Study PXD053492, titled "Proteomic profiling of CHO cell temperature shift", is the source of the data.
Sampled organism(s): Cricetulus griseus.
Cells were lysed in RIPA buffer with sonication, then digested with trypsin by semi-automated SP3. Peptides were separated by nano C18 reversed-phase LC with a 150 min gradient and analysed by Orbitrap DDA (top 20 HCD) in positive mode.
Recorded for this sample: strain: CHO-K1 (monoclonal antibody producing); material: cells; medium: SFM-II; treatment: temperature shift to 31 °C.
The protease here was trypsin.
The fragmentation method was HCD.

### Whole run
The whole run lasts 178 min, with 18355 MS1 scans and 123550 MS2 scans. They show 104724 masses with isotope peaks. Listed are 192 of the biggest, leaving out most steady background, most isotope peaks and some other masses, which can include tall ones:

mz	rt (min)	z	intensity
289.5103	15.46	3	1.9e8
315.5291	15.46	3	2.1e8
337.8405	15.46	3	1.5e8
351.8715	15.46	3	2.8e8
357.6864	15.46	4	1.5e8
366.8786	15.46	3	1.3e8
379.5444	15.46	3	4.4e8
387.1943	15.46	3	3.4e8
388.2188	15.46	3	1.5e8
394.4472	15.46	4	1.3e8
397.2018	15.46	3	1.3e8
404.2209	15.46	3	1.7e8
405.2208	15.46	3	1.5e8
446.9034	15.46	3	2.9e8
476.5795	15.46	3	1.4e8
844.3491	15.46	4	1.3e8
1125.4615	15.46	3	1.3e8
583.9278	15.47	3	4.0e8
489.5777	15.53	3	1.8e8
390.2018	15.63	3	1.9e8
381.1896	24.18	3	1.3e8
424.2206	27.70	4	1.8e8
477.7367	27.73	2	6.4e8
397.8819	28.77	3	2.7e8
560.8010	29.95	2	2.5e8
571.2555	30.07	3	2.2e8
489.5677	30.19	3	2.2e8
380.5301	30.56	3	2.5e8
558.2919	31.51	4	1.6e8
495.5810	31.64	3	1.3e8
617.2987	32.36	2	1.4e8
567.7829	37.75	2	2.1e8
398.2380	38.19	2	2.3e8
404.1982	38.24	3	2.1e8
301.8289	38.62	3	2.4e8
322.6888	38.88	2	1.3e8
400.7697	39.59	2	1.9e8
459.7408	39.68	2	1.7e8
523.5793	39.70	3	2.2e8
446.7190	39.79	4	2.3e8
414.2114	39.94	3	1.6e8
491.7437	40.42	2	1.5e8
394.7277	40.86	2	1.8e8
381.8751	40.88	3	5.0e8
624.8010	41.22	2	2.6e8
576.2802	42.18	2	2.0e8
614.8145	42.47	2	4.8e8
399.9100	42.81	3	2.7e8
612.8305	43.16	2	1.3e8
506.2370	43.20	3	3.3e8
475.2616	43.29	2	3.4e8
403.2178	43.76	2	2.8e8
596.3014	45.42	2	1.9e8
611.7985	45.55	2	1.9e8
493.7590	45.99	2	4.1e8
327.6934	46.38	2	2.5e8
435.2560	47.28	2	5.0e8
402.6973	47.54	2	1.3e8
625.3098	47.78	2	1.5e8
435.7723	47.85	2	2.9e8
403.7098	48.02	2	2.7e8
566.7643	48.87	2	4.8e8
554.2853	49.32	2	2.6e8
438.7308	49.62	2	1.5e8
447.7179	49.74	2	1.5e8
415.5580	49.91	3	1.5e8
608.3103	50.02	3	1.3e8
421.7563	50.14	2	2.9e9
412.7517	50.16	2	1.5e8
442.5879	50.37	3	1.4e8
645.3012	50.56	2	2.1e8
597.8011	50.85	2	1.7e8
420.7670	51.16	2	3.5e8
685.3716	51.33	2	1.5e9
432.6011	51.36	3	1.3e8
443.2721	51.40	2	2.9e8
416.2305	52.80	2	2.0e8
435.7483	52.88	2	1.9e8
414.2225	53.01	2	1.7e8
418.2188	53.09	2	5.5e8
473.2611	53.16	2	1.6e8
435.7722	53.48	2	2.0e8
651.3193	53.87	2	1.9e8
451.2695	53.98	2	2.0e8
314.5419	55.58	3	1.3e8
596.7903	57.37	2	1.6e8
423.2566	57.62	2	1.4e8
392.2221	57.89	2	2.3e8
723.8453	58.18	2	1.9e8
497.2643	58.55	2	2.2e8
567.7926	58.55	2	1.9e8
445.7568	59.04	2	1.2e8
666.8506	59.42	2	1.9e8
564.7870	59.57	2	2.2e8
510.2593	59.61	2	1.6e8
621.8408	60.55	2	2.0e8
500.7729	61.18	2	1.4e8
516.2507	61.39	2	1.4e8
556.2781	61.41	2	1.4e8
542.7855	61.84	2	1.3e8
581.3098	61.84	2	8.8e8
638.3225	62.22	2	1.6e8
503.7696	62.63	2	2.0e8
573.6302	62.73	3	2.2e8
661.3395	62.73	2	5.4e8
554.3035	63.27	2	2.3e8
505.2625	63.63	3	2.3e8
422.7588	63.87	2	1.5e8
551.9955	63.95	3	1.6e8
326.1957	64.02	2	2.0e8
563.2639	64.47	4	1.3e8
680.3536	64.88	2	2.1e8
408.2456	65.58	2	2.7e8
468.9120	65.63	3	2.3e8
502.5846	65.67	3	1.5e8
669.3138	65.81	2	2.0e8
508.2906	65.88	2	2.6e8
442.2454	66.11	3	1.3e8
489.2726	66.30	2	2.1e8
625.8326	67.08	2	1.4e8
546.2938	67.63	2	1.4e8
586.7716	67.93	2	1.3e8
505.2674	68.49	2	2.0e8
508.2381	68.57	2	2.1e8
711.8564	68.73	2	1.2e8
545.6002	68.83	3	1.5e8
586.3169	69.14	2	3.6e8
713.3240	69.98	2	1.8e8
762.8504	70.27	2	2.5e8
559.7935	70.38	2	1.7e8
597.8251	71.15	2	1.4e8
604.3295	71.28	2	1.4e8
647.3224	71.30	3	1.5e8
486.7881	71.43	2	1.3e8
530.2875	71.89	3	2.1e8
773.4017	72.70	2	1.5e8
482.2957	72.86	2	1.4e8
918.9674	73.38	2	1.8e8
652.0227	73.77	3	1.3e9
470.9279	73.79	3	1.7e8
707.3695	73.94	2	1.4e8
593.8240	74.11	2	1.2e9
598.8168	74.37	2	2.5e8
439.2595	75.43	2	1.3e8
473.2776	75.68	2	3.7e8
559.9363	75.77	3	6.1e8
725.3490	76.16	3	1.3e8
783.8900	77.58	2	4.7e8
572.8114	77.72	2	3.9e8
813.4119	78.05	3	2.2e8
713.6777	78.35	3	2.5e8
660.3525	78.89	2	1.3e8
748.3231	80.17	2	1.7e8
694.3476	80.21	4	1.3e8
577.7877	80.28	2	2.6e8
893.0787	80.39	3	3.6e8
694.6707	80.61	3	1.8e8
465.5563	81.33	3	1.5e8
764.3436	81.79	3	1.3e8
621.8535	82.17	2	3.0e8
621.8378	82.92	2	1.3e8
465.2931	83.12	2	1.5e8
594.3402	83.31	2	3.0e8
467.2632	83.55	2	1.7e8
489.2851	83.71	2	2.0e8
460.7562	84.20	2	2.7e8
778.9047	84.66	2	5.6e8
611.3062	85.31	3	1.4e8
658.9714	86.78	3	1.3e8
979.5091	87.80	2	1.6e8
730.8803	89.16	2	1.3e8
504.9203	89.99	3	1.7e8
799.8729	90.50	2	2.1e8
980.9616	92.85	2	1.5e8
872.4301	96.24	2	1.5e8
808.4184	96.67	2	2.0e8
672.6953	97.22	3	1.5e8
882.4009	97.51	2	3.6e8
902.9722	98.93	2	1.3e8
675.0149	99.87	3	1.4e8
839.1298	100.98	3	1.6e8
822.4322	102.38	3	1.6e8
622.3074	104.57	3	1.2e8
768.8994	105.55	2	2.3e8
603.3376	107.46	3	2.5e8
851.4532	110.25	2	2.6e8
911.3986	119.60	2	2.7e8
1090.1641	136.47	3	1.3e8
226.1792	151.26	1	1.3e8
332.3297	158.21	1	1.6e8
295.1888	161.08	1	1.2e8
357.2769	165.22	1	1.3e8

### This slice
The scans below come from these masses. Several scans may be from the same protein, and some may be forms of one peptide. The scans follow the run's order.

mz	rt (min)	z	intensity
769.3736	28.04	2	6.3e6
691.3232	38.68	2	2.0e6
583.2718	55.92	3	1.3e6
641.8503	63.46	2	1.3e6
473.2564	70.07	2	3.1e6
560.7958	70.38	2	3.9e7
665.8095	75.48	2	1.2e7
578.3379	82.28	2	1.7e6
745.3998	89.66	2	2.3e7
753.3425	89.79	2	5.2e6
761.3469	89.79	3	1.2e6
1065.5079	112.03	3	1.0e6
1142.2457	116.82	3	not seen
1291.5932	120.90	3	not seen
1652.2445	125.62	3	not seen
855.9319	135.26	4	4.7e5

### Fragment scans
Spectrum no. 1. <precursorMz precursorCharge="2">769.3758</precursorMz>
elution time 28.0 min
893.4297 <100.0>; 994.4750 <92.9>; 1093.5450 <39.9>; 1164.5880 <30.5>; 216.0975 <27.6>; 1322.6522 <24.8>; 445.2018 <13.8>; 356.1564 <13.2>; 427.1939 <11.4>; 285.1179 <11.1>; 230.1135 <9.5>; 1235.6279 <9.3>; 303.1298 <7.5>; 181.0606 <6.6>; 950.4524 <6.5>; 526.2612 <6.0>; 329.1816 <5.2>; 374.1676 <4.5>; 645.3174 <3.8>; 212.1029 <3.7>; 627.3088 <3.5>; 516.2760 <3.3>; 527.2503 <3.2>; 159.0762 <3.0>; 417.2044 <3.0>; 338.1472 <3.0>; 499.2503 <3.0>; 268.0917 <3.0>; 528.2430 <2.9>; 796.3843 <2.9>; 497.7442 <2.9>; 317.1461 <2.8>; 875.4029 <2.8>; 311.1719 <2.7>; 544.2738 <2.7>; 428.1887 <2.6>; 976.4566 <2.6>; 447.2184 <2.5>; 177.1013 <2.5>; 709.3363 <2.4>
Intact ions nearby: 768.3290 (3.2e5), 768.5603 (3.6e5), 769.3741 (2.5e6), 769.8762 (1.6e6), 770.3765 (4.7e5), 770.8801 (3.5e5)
Ion assignments:
m/z 709.34: y7
m/z 796.38: y8 +S
m/z 893.43: y9 +P
m/z 447.22: y9^2
m/z 994.48: y10 +T
m/z 497.74: y10^2
m/z 1093.55: y11 +V
m/z 1164.59: y12 +A
m/z 1235.63: y13 +A
m/z 1322.65: y14 +S
m/z 216.10: b2 +SQ
m/z 303.13: b3 +S
m/z 374.17: b4 +A
m/z 445.20: b5 +A
m/z 544.27: b6 +V
m/z 645.32: b7 +T
m/z 976.46: y10-18
m/z 285.12: b3-18
m/z 356.16: b4-18
m/z 427.19: b5-18
m/z 526.26: b6-18
m/z 527.25: b6-17
m/z 627.31: b7-18
m/z 516.28: a6
m/z 159.08: internal SA
m/z 212.10: internal SAA-18
m/z 230.11: internal SAA
m/z 329.18: internal SAAV
Possible peptides: {"SQSAAVTPSSTTSSAR": "99%"}
From: Proteasomal ubiquitin receptor ADRM1 (Adrm1, G3HGW5)

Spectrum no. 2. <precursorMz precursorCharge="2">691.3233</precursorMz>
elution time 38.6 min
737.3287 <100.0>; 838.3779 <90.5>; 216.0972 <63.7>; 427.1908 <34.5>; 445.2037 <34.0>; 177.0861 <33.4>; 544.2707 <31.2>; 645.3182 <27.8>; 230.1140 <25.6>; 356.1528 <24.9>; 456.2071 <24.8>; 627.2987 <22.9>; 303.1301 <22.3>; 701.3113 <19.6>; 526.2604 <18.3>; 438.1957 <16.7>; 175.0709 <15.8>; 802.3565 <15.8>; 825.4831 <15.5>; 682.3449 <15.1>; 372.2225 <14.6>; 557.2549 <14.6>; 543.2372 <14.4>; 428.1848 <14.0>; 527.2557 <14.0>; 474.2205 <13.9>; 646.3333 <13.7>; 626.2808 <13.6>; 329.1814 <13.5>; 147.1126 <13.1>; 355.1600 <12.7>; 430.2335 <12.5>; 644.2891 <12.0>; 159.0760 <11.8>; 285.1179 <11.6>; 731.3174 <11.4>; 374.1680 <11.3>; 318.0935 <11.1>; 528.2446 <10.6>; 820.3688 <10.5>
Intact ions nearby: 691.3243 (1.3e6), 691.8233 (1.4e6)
Relative to scan 1, the neutral mass is about 156.11 Da lighter. Recurring here: that scan's b2, b3, b4, b5, b6 and b7. Shifted by that mass: scan 1's y9 to 737.33 (y8 here), y10 to 838.38 (y9 here).
Ion assignments:
m/z 177.09: y2 +SA
m/z 737.33: y8
m/z 838.38: y9 +T
m/z 216.10: b2 +SQ
m/z 303.13: b3 +S
m/z 374.17: b4 +A
m/z 445.20: b5 +A
m/z 544.27: b6 +V
m/z 645.32: b7 +T
m/z 159.08: y2-18
m/z 820.37: y9-18
m/z 285.12: b3-18
m/z 356.15: b4-18
m/z 427.19: b5-18
m/z 526.26: b6-18
m/z 175.07: internal SS
m/z 230.11: internal SAA
m/z 329.18: internal SAAV
m/z 474.22: internal PSSTT
Possible peptides: {"SQSAAVTPSSTTSSA": "99%"}
From: Proteasomal ubiquitin receptor ADRM1 (Adrm1, G3HGW5)

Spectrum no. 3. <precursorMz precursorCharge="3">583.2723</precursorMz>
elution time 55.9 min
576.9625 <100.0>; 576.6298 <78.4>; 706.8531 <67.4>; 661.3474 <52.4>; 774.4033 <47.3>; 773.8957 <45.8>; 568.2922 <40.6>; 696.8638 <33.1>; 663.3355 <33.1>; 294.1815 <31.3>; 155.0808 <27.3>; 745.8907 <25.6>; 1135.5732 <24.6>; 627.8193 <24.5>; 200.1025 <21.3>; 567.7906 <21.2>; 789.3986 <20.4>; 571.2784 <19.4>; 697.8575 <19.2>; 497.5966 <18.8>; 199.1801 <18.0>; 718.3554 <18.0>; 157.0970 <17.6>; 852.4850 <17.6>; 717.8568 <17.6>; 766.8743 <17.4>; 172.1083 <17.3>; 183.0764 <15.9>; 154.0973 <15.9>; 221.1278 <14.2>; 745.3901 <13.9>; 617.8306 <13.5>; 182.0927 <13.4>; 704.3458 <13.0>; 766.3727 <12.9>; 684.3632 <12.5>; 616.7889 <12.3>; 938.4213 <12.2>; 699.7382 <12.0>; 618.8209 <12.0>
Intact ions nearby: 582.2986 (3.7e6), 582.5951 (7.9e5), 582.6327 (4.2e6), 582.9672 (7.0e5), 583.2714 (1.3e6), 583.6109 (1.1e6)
Ion assignments:
m/z 789.40: y7
m/z 571.28: y10^2 +NTH
m/z 627.82: y11^2 +L
m/z 663.34: y12^2 +A
m/z 706.85: y13^2 +S
Possible peptides: {"DGYSALNTHSESPLEK": "90%"}
From: Protein RRP5 homolog (Pdcd11, A0A061IFF9)

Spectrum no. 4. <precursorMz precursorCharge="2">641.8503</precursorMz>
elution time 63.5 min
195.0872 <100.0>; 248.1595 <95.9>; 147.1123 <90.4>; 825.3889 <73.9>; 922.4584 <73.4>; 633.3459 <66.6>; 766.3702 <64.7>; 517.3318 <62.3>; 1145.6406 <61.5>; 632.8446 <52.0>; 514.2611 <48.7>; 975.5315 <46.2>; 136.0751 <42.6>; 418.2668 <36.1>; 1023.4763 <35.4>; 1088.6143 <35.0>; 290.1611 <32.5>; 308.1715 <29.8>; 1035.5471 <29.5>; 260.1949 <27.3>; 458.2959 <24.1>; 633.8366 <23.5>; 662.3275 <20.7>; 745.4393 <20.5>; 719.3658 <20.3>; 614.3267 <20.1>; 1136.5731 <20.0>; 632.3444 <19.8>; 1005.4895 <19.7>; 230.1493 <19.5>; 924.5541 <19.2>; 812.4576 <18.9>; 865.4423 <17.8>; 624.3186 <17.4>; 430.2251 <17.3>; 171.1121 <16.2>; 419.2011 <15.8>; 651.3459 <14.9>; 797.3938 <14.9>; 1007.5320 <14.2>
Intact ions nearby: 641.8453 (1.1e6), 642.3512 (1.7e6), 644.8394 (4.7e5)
Ion assignments:
m/z 147.11: y1 +K
m/z 248.16: y2 +T
m/z 418.27: y4 +GI
m/z 517.33: y5 +V
m/z 745.44: y7 +LD
m/z 975.53: y9 +TE
m/z 1088.61: y10 +L
m/z 1145.64: y11 +G
m/z 195.09: b2 +HG
m/z 308.17: b3 +L
m/z 651.35: b6 +TEL
m/z 766.37: b7 +D
m/z 865.44: b8 +V
m/z 922.46: b9 +G
m/z 1035.55: b10 +I
m/z 230.15: y2-18
m/z 290.16: b3-18
m/z 632.84: precursor-18^2
m/z 633.35: precursor-17^2
m/z 171.11: internal GL
Possible peptides: {"HGLTELDVGITK": "99%"}
From: Pseudouridylate synthase 7 homolog (H671_1g3069, A0A061IP45)
Likely also present: RFDVSGYPTLK, 2+, precursor 641.84. Ions: y2 260.19, b3 419.20, y4 458.30, b6 662.33, b7 825.39, b10 1136.57

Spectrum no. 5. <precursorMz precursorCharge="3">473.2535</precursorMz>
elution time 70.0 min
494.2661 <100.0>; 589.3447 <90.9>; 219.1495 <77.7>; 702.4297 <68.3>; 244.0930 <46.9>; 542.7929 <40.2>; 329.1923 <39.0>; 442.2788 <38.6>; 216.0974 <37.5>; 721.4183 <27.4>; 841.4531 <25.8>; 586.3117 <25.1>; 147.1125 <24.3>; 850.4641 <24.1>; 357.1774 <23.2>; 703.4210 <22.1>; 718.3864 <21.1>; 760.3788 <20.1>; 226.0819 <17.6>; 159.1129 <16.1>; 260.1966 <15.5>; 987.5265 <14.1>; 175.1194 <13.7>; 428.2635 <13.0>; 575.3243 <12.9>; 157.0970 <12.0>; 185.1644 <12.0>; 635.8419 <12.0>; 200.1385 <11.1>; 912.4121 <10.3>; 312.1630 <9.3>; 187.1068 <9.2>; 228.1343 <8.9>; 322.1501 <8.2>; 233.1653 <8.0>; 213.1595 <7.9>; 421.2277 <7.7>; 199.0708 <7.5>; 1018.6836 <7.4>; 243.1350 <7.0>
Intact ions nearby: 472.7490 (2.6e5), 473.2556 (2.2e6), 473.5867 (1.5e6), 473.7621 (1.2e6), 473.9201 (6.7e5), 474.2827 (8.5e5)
Ion assignments:
m/z 147.11: y1 +K
m/z 260.20: y2 +L
m/z 721.42: y7
m/z 850.46: y8 +E
m/z 987.53: y9 +H
m/z 494.27: y9^2
m/z 542.79: y10^2 +P
m/z 586.31: y11^2 +S
m/z 635.84: y12^2 +V
m/z 219.15: a2
m/z 322.15: internal SPH
Possible peptides: {"FVSPHEGFSGILK": "99%"}
From: Pseudouridylate synthase 7 homolog (H671_1g3069, A0A061IP45)
Likely also present: NELFLPGR, 2+, precursor 473.26. Ions: y1 175.12, b2 244.09, y3 329.19, b3 357.18, y4 442.28, y5 589.34, y6 702.43

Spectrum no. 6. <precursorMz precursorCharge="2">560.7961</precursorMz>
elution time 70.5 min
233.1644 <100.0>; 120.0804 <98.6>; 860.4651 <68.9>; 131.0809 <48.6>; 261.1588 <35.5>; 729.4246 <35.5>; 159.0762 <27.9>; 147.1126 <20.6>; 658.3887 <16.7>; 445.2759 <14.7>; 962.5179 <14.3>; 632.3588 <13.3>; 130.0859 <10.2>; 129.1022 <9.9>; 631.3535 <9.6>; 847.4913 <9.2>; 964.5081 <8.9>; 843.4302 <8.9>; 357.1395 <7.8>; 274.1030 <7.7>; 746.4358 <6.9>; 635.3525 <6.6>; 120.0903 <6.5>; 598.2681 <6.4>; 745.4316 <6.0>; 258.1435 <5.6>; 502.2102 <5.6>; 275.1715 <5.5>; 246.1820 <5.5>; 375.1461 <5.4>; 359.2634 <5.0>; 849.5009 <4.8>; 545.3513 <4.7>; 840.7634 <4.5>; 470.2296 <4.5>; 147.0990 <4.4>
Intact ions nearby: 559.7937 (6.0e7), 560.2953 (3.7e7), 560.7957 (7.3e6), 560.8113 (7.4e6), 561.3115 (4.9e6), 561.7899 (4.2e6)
Ion assignments:
m/z 147.11: y1 +K
m/z 445.28: y4 +QGL
m/z 746.44: y7 +SLT
m/z 847.49: y8 +T
m/z 962.52: y9 +D
m/z 159.08: b2 +AS
m/z 274.10: b3 +D
m/z 375.15: b4 +T
m/z 129.10: y1-18
m/z 130.09: y1-17
m/z 729.42: y7-17
m/z 357.14: b4-18
m/z 131.08: a2
Possible peptides: {"ASDTSLTQGLK": "99%"}
From: non-specific serine/threonine protein kinase (Sik1, A0A9J7JAM4)

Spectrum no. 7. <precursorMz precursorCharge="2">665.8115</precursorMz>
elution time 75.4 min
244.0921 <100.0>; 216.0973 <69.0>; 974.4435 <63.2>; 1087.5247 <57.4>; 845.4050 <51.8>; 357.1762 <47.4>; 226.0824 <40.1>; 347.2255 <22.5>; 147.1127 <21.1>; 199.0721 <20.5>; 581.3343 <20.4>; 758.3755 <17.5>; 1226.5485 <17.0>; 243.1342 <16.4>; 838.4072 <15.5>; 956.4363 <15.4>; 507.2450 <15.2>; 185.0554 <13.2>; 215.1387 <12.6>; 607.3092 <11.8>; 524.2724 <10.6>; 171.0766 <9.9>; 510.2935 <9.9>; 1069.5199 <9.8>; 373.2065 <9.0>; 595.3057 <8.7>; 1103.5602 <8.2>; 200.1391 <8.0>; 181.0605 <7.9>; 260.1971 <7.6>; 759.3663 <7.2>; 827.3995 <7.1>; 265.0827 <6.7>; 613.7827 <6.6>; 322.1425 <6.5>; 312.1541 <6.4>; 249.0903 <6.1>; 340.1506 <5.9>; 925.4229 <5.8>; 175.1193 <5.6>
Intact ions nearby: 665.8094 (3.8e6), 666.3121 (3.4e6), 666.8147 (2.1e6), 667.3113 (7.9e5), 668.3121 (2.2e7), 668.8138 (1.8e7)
Ion assignments:
m/z 147.11: y1 +K
m/z 845.41: y7
m/z 974.44: y8 +E
m/z 1087.52: y9 +L
m/z 244.09: b2 +DQ
m/z 357.18: b3 +L
m/z 827.40: y7-18
m/z 956.44: y8-18
m/z 1069.52: y9-18
m/z 226.08: b2-18
m/z 340.15: b3-17
m/z 216.10: a2
m/z 215.14: internal LE-28
m/z 243.13: internal LE
Possible peptides: {"DQLEPPEIDM(ox)K": "90%"}
From: Titin (I79_007374, G3HAC6)

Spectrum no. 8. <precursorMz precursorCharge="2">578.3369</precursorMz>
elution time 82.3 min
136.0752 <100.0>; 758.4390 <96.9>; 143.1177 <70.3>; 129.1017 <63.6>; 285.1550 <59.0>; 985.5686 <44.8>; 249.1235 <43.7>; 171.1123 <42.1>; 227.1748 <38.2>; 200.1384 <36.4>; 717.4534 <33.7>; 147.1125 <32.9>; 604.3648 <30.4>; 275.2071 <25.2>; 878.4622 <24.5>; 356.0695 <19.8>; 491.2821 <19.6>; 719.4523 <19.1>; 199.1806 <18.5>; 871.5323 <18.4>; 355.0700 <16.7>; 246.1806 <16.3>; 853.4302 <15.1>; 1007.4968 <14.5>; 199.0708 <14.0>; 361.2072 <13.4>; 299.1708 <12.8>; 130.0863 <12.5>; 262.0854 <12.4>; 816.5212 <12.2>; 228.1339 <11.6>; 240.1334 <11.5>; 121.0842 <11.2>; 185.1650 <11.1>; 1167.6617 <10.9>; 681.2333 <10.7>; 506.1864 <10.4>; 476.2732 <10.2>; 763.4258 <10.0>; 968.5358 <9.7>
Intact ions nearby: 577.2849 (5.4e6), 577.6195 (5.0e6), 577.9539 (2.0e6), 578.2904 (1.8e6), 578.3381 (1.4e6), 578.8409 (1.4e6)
Ion assignments:
m/z 147.11: y1 +K
m/z 246.18: y2 +V
m/z 361.21: y3 +D
m/z 758.44: y7
m/z 985.57: y9 +NI
m/z 171.11: b2 +AV
m/z 285.16: b3 +N
m/z 129.10: y1-18
m/z 130.09: y1-17
m/z 968.54: y9-17
m/z 143.12: a2
m/z 299.17: internal IGQ
Possible peptides: {"AVNIGQLVDVK": "99%"}
From: Protein RRP5 homolog (Pdcd11, A0A061IFF9)
Likely also present: C(cam)EFQDAYVLLSEKK, 3+, precursor 577.29. Ions: y2 275.21, y4 491.28, y5 604.36, y6 717.45, y7 816.52

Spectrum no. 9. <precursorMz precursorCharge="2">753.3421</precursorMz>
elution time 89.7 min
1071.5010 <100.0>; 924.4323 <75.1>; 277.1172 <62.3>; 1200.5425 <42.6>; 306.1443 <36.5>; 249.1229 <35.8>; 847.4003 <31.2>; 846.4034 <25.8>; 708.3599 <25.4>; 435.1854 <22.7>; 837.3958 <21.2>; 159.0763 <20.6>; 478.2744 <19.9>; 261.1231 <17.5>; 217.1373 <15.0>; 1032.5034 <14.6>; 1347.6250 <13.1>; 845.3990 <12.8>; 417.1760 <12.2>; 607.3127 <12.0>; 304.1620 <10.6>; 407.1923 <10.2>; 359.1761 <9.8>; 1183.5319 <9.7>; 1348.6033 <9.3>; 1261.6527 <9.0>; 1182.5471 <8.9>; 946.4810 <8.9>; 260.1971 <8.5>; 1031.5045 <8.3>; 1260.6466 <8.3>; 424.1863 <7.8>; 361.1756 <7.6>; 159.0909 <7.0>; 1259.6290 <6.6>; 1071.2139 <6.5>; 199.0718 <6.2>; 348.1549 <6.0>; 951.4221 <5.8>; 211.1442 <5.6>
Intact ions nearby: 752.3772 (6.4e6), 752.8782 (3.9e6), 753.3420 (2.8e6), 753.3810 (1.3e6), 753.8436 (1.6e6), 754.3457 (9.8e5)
Ion assignments:
m/z 260.20: y2 +LK
m/z 478.27: y4 +SM
m/z 607.31: y5 +E
m/z 708.36: y6 +T
m/z 837.40: y7 +E
m/z 924.43: y8 +S
m/z 1071.50: y9 +F
m/z 1200.54: y10 +E
m/z 1347.63: y11 +F
m/z 159.08: b2 +SA
m/z 306.14: b3 +F
m/z 435.19: b4 +E
m/z 1182.55: y10-18
m/z 417.18: b4-18
m/z 407.19: a4
m/z 249.12: internal FE-28
m/z 277.12: internal FE
m/z 348.15: internal AFE
m/z 424.19: internal FEF
Possible peptides: {"SAFEFSETESMLK": "99%"}
From: Leukotriene A(4) hydrolase (Lta4h, A0A3L7IHY9)

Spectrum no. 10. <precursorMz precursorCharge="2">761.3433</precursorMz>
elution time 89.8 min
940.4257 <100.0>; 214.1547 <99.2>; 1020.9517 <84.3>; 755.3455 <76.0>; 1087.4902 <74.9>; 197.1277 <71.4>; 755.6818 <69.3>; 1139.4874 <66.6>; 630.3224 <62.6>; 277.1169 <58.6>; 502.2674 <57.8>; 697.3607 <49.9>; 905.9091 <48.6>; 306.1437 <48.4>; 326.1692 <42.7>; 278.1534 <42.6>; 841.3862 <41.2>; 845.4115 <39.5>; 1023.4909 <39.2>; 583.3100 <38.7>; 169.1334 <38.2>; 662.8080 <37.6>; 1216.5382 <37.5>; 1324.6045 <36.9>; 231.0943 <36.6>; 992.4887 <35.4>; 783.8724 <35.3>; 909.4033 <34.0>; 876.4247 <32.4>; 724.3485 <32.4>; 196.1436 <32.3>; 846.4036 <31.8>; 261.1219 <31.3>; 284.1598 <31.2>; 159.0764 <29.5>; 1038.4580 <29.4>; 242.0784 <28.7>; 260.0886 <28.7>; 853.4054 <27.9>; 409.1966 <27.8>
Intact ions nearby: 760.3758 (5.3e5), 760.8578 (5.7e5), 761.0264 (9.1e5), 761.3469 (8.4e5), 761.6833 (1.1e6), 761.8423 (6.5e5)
Relative to scan 9, this peptide measures about 16.00 Da heavier. Shared peaks include that scan's b2 and b3. Moved by the same mass: scan 9's y6 to 724.35, y7 to 853.41, y8 to 940.43, y9 to 1087.49, y10 to 1216.54.
Ion assignments:
m/z 724.35: y6
m/z 853.41: y7 +E
m/z 940.43: y8 +S
m/z 1087.49: y9 +F
m/z 1216.54: y10 +E
m/z 159.08: b2 +SA
m/z 306.14: b3 +F
m/z 876.42: y8-64
m/z 1023.49: y9-64
m/z 278.15: a3
Possible peptides: {"SAFEFSETESM(ox)LK": "99%"}
From: Leukotriene A(4) hydrolase (Lta4h, A0A3L7IHY9)

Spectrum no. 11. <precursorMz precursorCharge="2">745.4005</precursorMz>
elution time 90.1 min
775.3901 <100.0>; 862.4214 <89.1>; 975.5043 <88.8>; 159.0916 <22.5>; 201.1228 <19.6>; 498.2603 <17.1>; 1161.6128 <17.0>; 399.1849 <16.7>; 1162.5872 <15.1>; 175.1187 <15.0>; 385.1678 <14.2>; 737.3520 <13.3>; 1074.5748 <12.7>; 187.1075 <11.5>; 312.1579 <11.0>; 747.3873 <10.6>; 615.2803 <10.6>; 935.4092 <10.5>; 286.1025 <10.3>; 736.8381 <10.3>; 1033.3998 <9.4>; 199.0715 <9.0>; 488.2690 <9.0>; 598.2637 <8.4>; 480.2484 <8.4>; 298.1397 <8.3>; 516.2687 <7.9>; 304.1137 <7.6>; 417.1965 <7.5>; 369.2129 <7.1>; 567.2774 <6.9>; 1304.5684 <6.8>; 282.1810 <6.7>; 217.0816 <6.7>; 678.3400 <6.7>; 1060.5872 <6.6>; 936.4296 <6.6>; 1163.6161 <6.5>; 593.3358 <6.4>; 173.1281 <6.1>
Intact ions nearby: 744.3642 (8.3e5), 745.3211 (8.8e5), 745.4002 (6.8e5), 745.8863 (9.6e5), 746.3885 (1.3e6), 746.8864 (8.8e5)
Ion assignments:
m/z 175.12: y1 +R
m/z 678.34: b7
m/z 775.39: b8 +P
m/z 862.42: b9 +S
m/z 975.50: b10 +L
m/z 1074.57: b11 +V
m/z 498.26: y5-17
m/z 173.13: internal SL-28
m/z 201.12: internal SL
Possible peptides: {"TTSGALFPSLVPGSR": "30%", "another sequence or form": "70%"}
From: Proteasomal ubiquitin receptor ADRM1 (Adrm1, G3HGW5), if the peptide is right

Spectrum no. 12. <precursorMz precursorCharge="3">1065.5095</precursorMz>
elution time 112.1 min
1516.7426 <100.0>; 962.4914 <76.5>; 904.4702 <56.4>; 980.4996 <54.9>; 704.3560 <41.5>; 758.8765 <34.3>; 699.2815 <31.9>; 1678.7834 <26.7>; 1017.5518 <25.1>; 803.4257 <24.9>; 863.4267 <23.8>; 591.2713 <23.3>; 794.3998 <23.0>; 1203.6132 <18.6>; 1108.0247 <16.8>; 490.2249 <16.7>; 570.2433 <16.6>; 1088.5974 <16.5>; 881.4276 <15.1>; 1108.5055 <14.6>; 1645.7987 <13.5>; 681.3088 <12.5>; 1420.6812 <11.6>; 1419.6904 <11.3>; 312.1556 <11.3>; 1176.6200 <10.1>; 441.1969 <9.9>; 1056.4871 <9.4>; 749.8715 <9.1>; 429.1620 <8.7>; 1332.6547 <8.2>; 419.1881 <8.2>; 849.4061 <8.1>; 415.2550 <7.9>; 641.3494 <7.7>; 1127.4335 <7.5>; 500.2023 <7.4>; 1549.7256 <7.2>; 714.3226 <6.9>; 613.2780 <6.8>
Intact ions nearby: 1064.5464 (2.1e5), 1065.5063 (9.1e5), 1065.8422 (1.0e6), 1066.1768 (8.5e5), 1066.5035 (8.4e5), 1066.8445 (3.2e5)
Ion assignments:
m/z 419.19: y3 +EDR
m/z 490.22: y4 +A
m/z 591.27: y5 +T
m/z 704.36: y6 +L
m/z 803.43: y7 +V
m/z 904.47: y8 +T
m/z 1017.55: y9 +L
m/z 1088.60: y10 +A
m/z 1203.61: y11 +D
m/z 1332.65: y12 +E
m/z 1419.69: y13 +S
m/z 1516.74: y14 +P
m/z 758.88: y14^2
m/z 1645.80: y15 +E
m/z 1108.02: y20^2
m/z 681.31: b6
m/z 794.40: b7 +L
m/z 881.43: b8 +S
m/z 980.50: b9 +V
m/z 1176.62: b11 +PV
m/z 1420.68: b13 +DE
m/z 1549.73: b14 +E
m/z 1678.78: b15 +E
m/z 749.87: y14-18^2
m/z 863.43: b8-18
m/z 962.49: b9-18
m/z 312.16: internal PVD
m/z 415.26: internal TVLT
m/z 429.16: internal PSED
m/z 441.20: internal PVDE
m/z 613.28: internal PSEDAL
m/z 699.28: internal PVDEEE
Possible peptides: {"ISHLDDLSVPVDEEEPSEDALTVLTAEDR": "99%"}
From: Pseudouridylate synthase 7 homolog (H671_1g3069, A0A061IP45)

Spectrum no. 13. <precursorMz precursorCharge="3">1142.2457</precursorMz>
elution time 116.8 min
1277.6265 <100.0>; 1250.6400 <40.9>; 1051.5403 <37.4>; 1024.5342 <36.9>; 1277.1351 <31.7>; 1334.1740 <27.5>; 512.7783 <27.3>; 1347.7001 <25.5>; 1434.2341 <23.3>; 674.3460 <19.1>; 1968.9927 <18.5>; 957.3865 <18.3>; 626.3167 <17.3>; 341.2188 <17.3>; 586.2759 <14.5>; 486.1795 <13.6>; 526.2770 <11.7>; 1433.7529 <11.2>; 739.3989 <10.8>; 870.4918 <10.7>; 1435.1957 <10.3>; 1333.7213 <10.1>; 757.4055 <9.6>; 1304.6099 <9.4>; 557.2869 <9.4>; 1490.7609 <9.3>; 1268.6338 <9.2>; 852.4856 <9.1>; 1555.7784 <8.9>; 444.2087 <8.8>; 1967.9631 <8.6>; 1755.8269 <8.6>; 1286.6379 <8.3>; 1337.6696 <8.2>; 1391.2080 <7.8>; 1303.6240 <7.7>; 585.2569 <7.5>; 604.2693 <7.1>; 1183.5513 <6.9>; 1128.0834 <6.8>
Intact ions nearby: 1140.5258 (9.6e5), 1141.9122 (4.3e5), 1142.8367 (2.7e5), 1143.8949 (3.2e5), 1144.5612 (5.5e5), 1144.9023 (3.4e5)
Ion assignments:
m/z 604.27: y5
m/z 1024.53: y9
m/z 512.78: y9^2
m/z 1250.64: y11 +PE
m/z 1337.67: y12 +S
m/z 1967.96: y18
m/z 1277.14: y24^2
m/z 1433.75: y27^2 +SLL
m/z 444.21: b4
m/z 557.29: b5 +L
m/z 757.41: b7 +SL
m/z 870.49: b8 +L
m/z 1268.63: y24-17^2
m/z 626.32: b6-18
m/z 739.40: b7-18
m/z 852.49: b8-18
m/z 341.22: internal LLN
m/z 1277.63: y24^2+i
Possible peptides: {"SQVELSLLPSDTGKPDLFSASPEPPLLNGEER as its M+2 isotope": "90%"}
From: Protein RRP5 homolog (Pdcd11, A0A061IFF9)

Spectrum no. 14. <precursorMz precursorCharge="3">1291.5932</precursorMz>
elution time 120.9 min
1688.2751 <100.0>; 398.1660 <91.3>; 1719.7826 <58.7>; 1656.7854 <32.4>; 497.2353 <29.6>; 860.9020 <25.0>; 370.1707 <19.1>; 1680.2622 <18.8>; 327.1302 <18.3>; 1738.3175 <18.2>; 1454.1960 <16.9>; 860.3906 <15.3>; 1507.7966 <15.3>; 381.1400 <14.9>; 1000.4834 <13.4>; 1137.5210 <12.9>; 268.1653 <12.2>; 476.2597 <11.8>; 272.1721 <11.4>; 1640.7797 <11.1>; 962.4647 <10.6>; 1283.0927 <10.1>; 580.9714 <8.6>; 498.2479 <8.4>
Ion assignments:
m/z 272.17: y2 +PR
m/z 476.26: y4 +GF
m/z 1719.78: y14
m/z 860.39: y14^2
m/z 1454.20: y25^2
m/z 1688.28: y30^2
m/z 327.13: b3 +DNP
m/z 398.17: b4 +A
m/z 497.24: b5 +V
m/z 381.14: b4-17
m/z 370.17: a4
m/z 268.17: internal PAV
Possible peptides: {"DNPAVPENAGPPSHIIGDEEIPENC(cam)LEQLEMGFPR as its M+1 isotope": "50%", "DNPAVPEN(deam)AGPPSHIIGDEEIPENC(cam)LEQLEMGFPR": "10%", "another sequence or form": "40%"}
From: Leucine-rich repeat-containing protein 41 (Lrrc41, A0A8C2LP92), if the peptide is right

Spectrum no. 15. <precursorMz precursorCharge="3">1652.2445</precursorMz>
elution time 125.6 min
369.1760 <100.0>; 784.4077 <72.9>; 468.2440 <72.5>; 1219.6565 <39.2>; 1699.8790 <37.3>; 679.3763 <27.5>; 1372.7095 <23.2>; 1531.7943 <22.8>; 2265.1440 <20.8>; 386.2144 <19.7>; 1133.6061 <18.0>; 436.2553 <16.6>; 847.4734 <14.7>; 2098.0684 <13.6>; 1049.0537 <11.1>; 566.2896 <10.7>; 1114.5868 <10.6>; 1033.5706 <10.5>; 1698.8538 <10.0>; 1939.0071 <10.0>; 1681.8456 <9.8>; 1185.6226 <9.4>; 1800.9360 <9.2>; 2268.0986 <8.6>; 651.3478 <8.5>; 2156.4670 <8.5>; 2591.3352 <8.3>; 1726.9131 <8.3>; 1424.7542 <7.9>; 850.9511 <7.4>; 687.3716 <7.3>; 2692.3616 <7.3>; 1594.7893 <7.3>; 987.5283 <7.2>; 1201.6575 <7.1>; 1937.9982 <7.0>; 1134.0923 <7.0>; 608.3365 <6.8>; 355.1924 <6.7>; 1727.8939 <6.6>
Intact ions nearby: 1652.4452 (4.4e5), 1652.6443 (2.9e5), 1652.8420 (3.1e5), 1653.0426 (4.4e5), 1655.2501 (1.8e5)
Ion assignments: none made
Possible peptides: unidentified

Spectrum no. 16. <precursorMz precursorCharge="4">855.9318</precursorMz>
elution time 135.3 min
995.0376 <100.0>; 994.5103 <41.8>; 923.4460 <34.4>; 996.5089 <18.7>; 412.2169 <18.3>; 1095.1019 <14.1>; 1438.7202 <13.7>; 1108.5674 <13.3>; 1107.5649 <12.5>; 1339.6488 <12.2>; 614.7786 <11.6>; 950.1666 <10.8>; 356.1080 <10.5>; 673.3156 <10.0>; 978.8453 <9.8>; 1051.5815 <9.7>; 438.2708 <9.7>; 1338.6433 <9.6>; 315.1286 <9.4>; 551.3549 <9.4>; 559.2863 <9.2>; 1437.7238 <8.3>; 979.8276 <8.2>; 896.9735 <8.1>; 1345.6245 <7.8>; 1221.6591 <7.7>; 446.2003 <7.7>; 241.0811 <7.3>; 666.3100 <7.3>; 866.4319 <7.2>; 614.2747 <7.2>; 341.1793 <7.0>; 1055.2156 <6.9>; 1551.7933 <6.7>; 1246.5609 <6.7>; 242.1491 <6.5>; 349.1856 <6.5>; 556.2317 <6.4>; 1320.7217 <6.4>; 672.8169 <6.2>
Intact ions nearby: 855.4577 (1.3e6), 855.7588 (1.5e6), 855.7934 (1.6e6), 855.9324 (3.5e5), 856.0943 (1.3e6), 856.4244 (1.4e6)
Ion assignments:
m/z 978.85: y26^3
m/z 241.08: b2-18
m/z 356.11: b3-18
m/z 556.23: b5-18
Possible peptides: {"EEDLSSFSISDLKDLSSHQLNEFLAQVLQK": "60%", "another sequence or form": "40%"}
From: Leukotriene A(4) hydrolase (Lta4h, A0A3L7IHY9), if the peptide is right

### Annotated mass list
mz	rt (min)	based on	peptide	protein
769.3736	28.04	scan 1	SQSAAVTPSSTTSSAR	Adrm1
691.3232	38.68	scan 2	SQSAAVTPSSTTSSA	Adrm1
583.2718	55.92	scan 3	DGYSALNTHSESPLEK	Pdcd11
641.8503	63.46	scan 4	HGLTELDVGITK	Pseudouridylate synthase 7 homolog (A0A061IP45)
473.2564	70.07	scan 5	FVSPHEGFSGILK	Pseudouridylate synthase 7 homolog (A0A061IP45)
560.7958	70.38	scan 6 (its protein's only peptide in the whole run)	ASDTSLTQGLK	Sik1 (rests on one peptide)
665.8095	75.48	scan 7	DQLEPPEIDM(ox)K	Titin (G3HAC6)
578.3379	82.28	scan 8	AVNIGQLVDVK	Pdcd11
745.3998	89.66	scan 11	TTSGALFPSLVPGSR (only a guess)	Adrm1, if the peptide is right
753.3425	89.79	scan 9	SAFEFSETESMLK	Lta4h
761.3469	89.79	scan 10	SAFEFSETESM(ox)LK	Lta4h
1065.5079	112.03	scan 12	ISHLDDLSVPVDEEEPSEDALTVLTAEDR	Pseudouridylate synthase 7 homolog (A0A061IP45)
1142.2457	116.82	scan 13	SQVELSLLPSDTGKPDLFSASPEPPLLNGEER as its M+2 isotope	Pdcd11
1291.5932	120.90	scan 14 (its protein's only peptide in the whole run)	DNPAVPENAGPPSHIIGDEEIPENC(cam)LEQLEMGFPR as its M+1 isotope (only a guess)	Lrrc41, if the peptide is right (rests on one peptide)
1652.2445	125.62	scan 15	unassigned	-
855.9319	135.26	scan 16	EEDLSSFSISDLKDLSSHQLNEFLAQVLQK (uncertain)	Lta4h, if the peptide is right

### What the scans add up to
- Scans 1 and 2: 2 peptides of Proteasomal ubiquitin receptor ADRM1 (Adrm1, G3HGW5). These scans cover residues 211-226 of its 407 residues. Scan 11 may belong here too.
- Scans 3, 8 and 13: 3 peptides of Protein RRP5 homolog (Pdcd11, A0A061IFF9). These scans cover residues 632-642, 1129-1144 and 1391-1422 of its 1870 residues.
- Scans 4, 5 and 12: 3 peptides of Pseudouridylate synthase 7 homolog (H671_1g3069, A0A061IP45). These scans cover residues 103-127 and 144-172 of its 665 residues.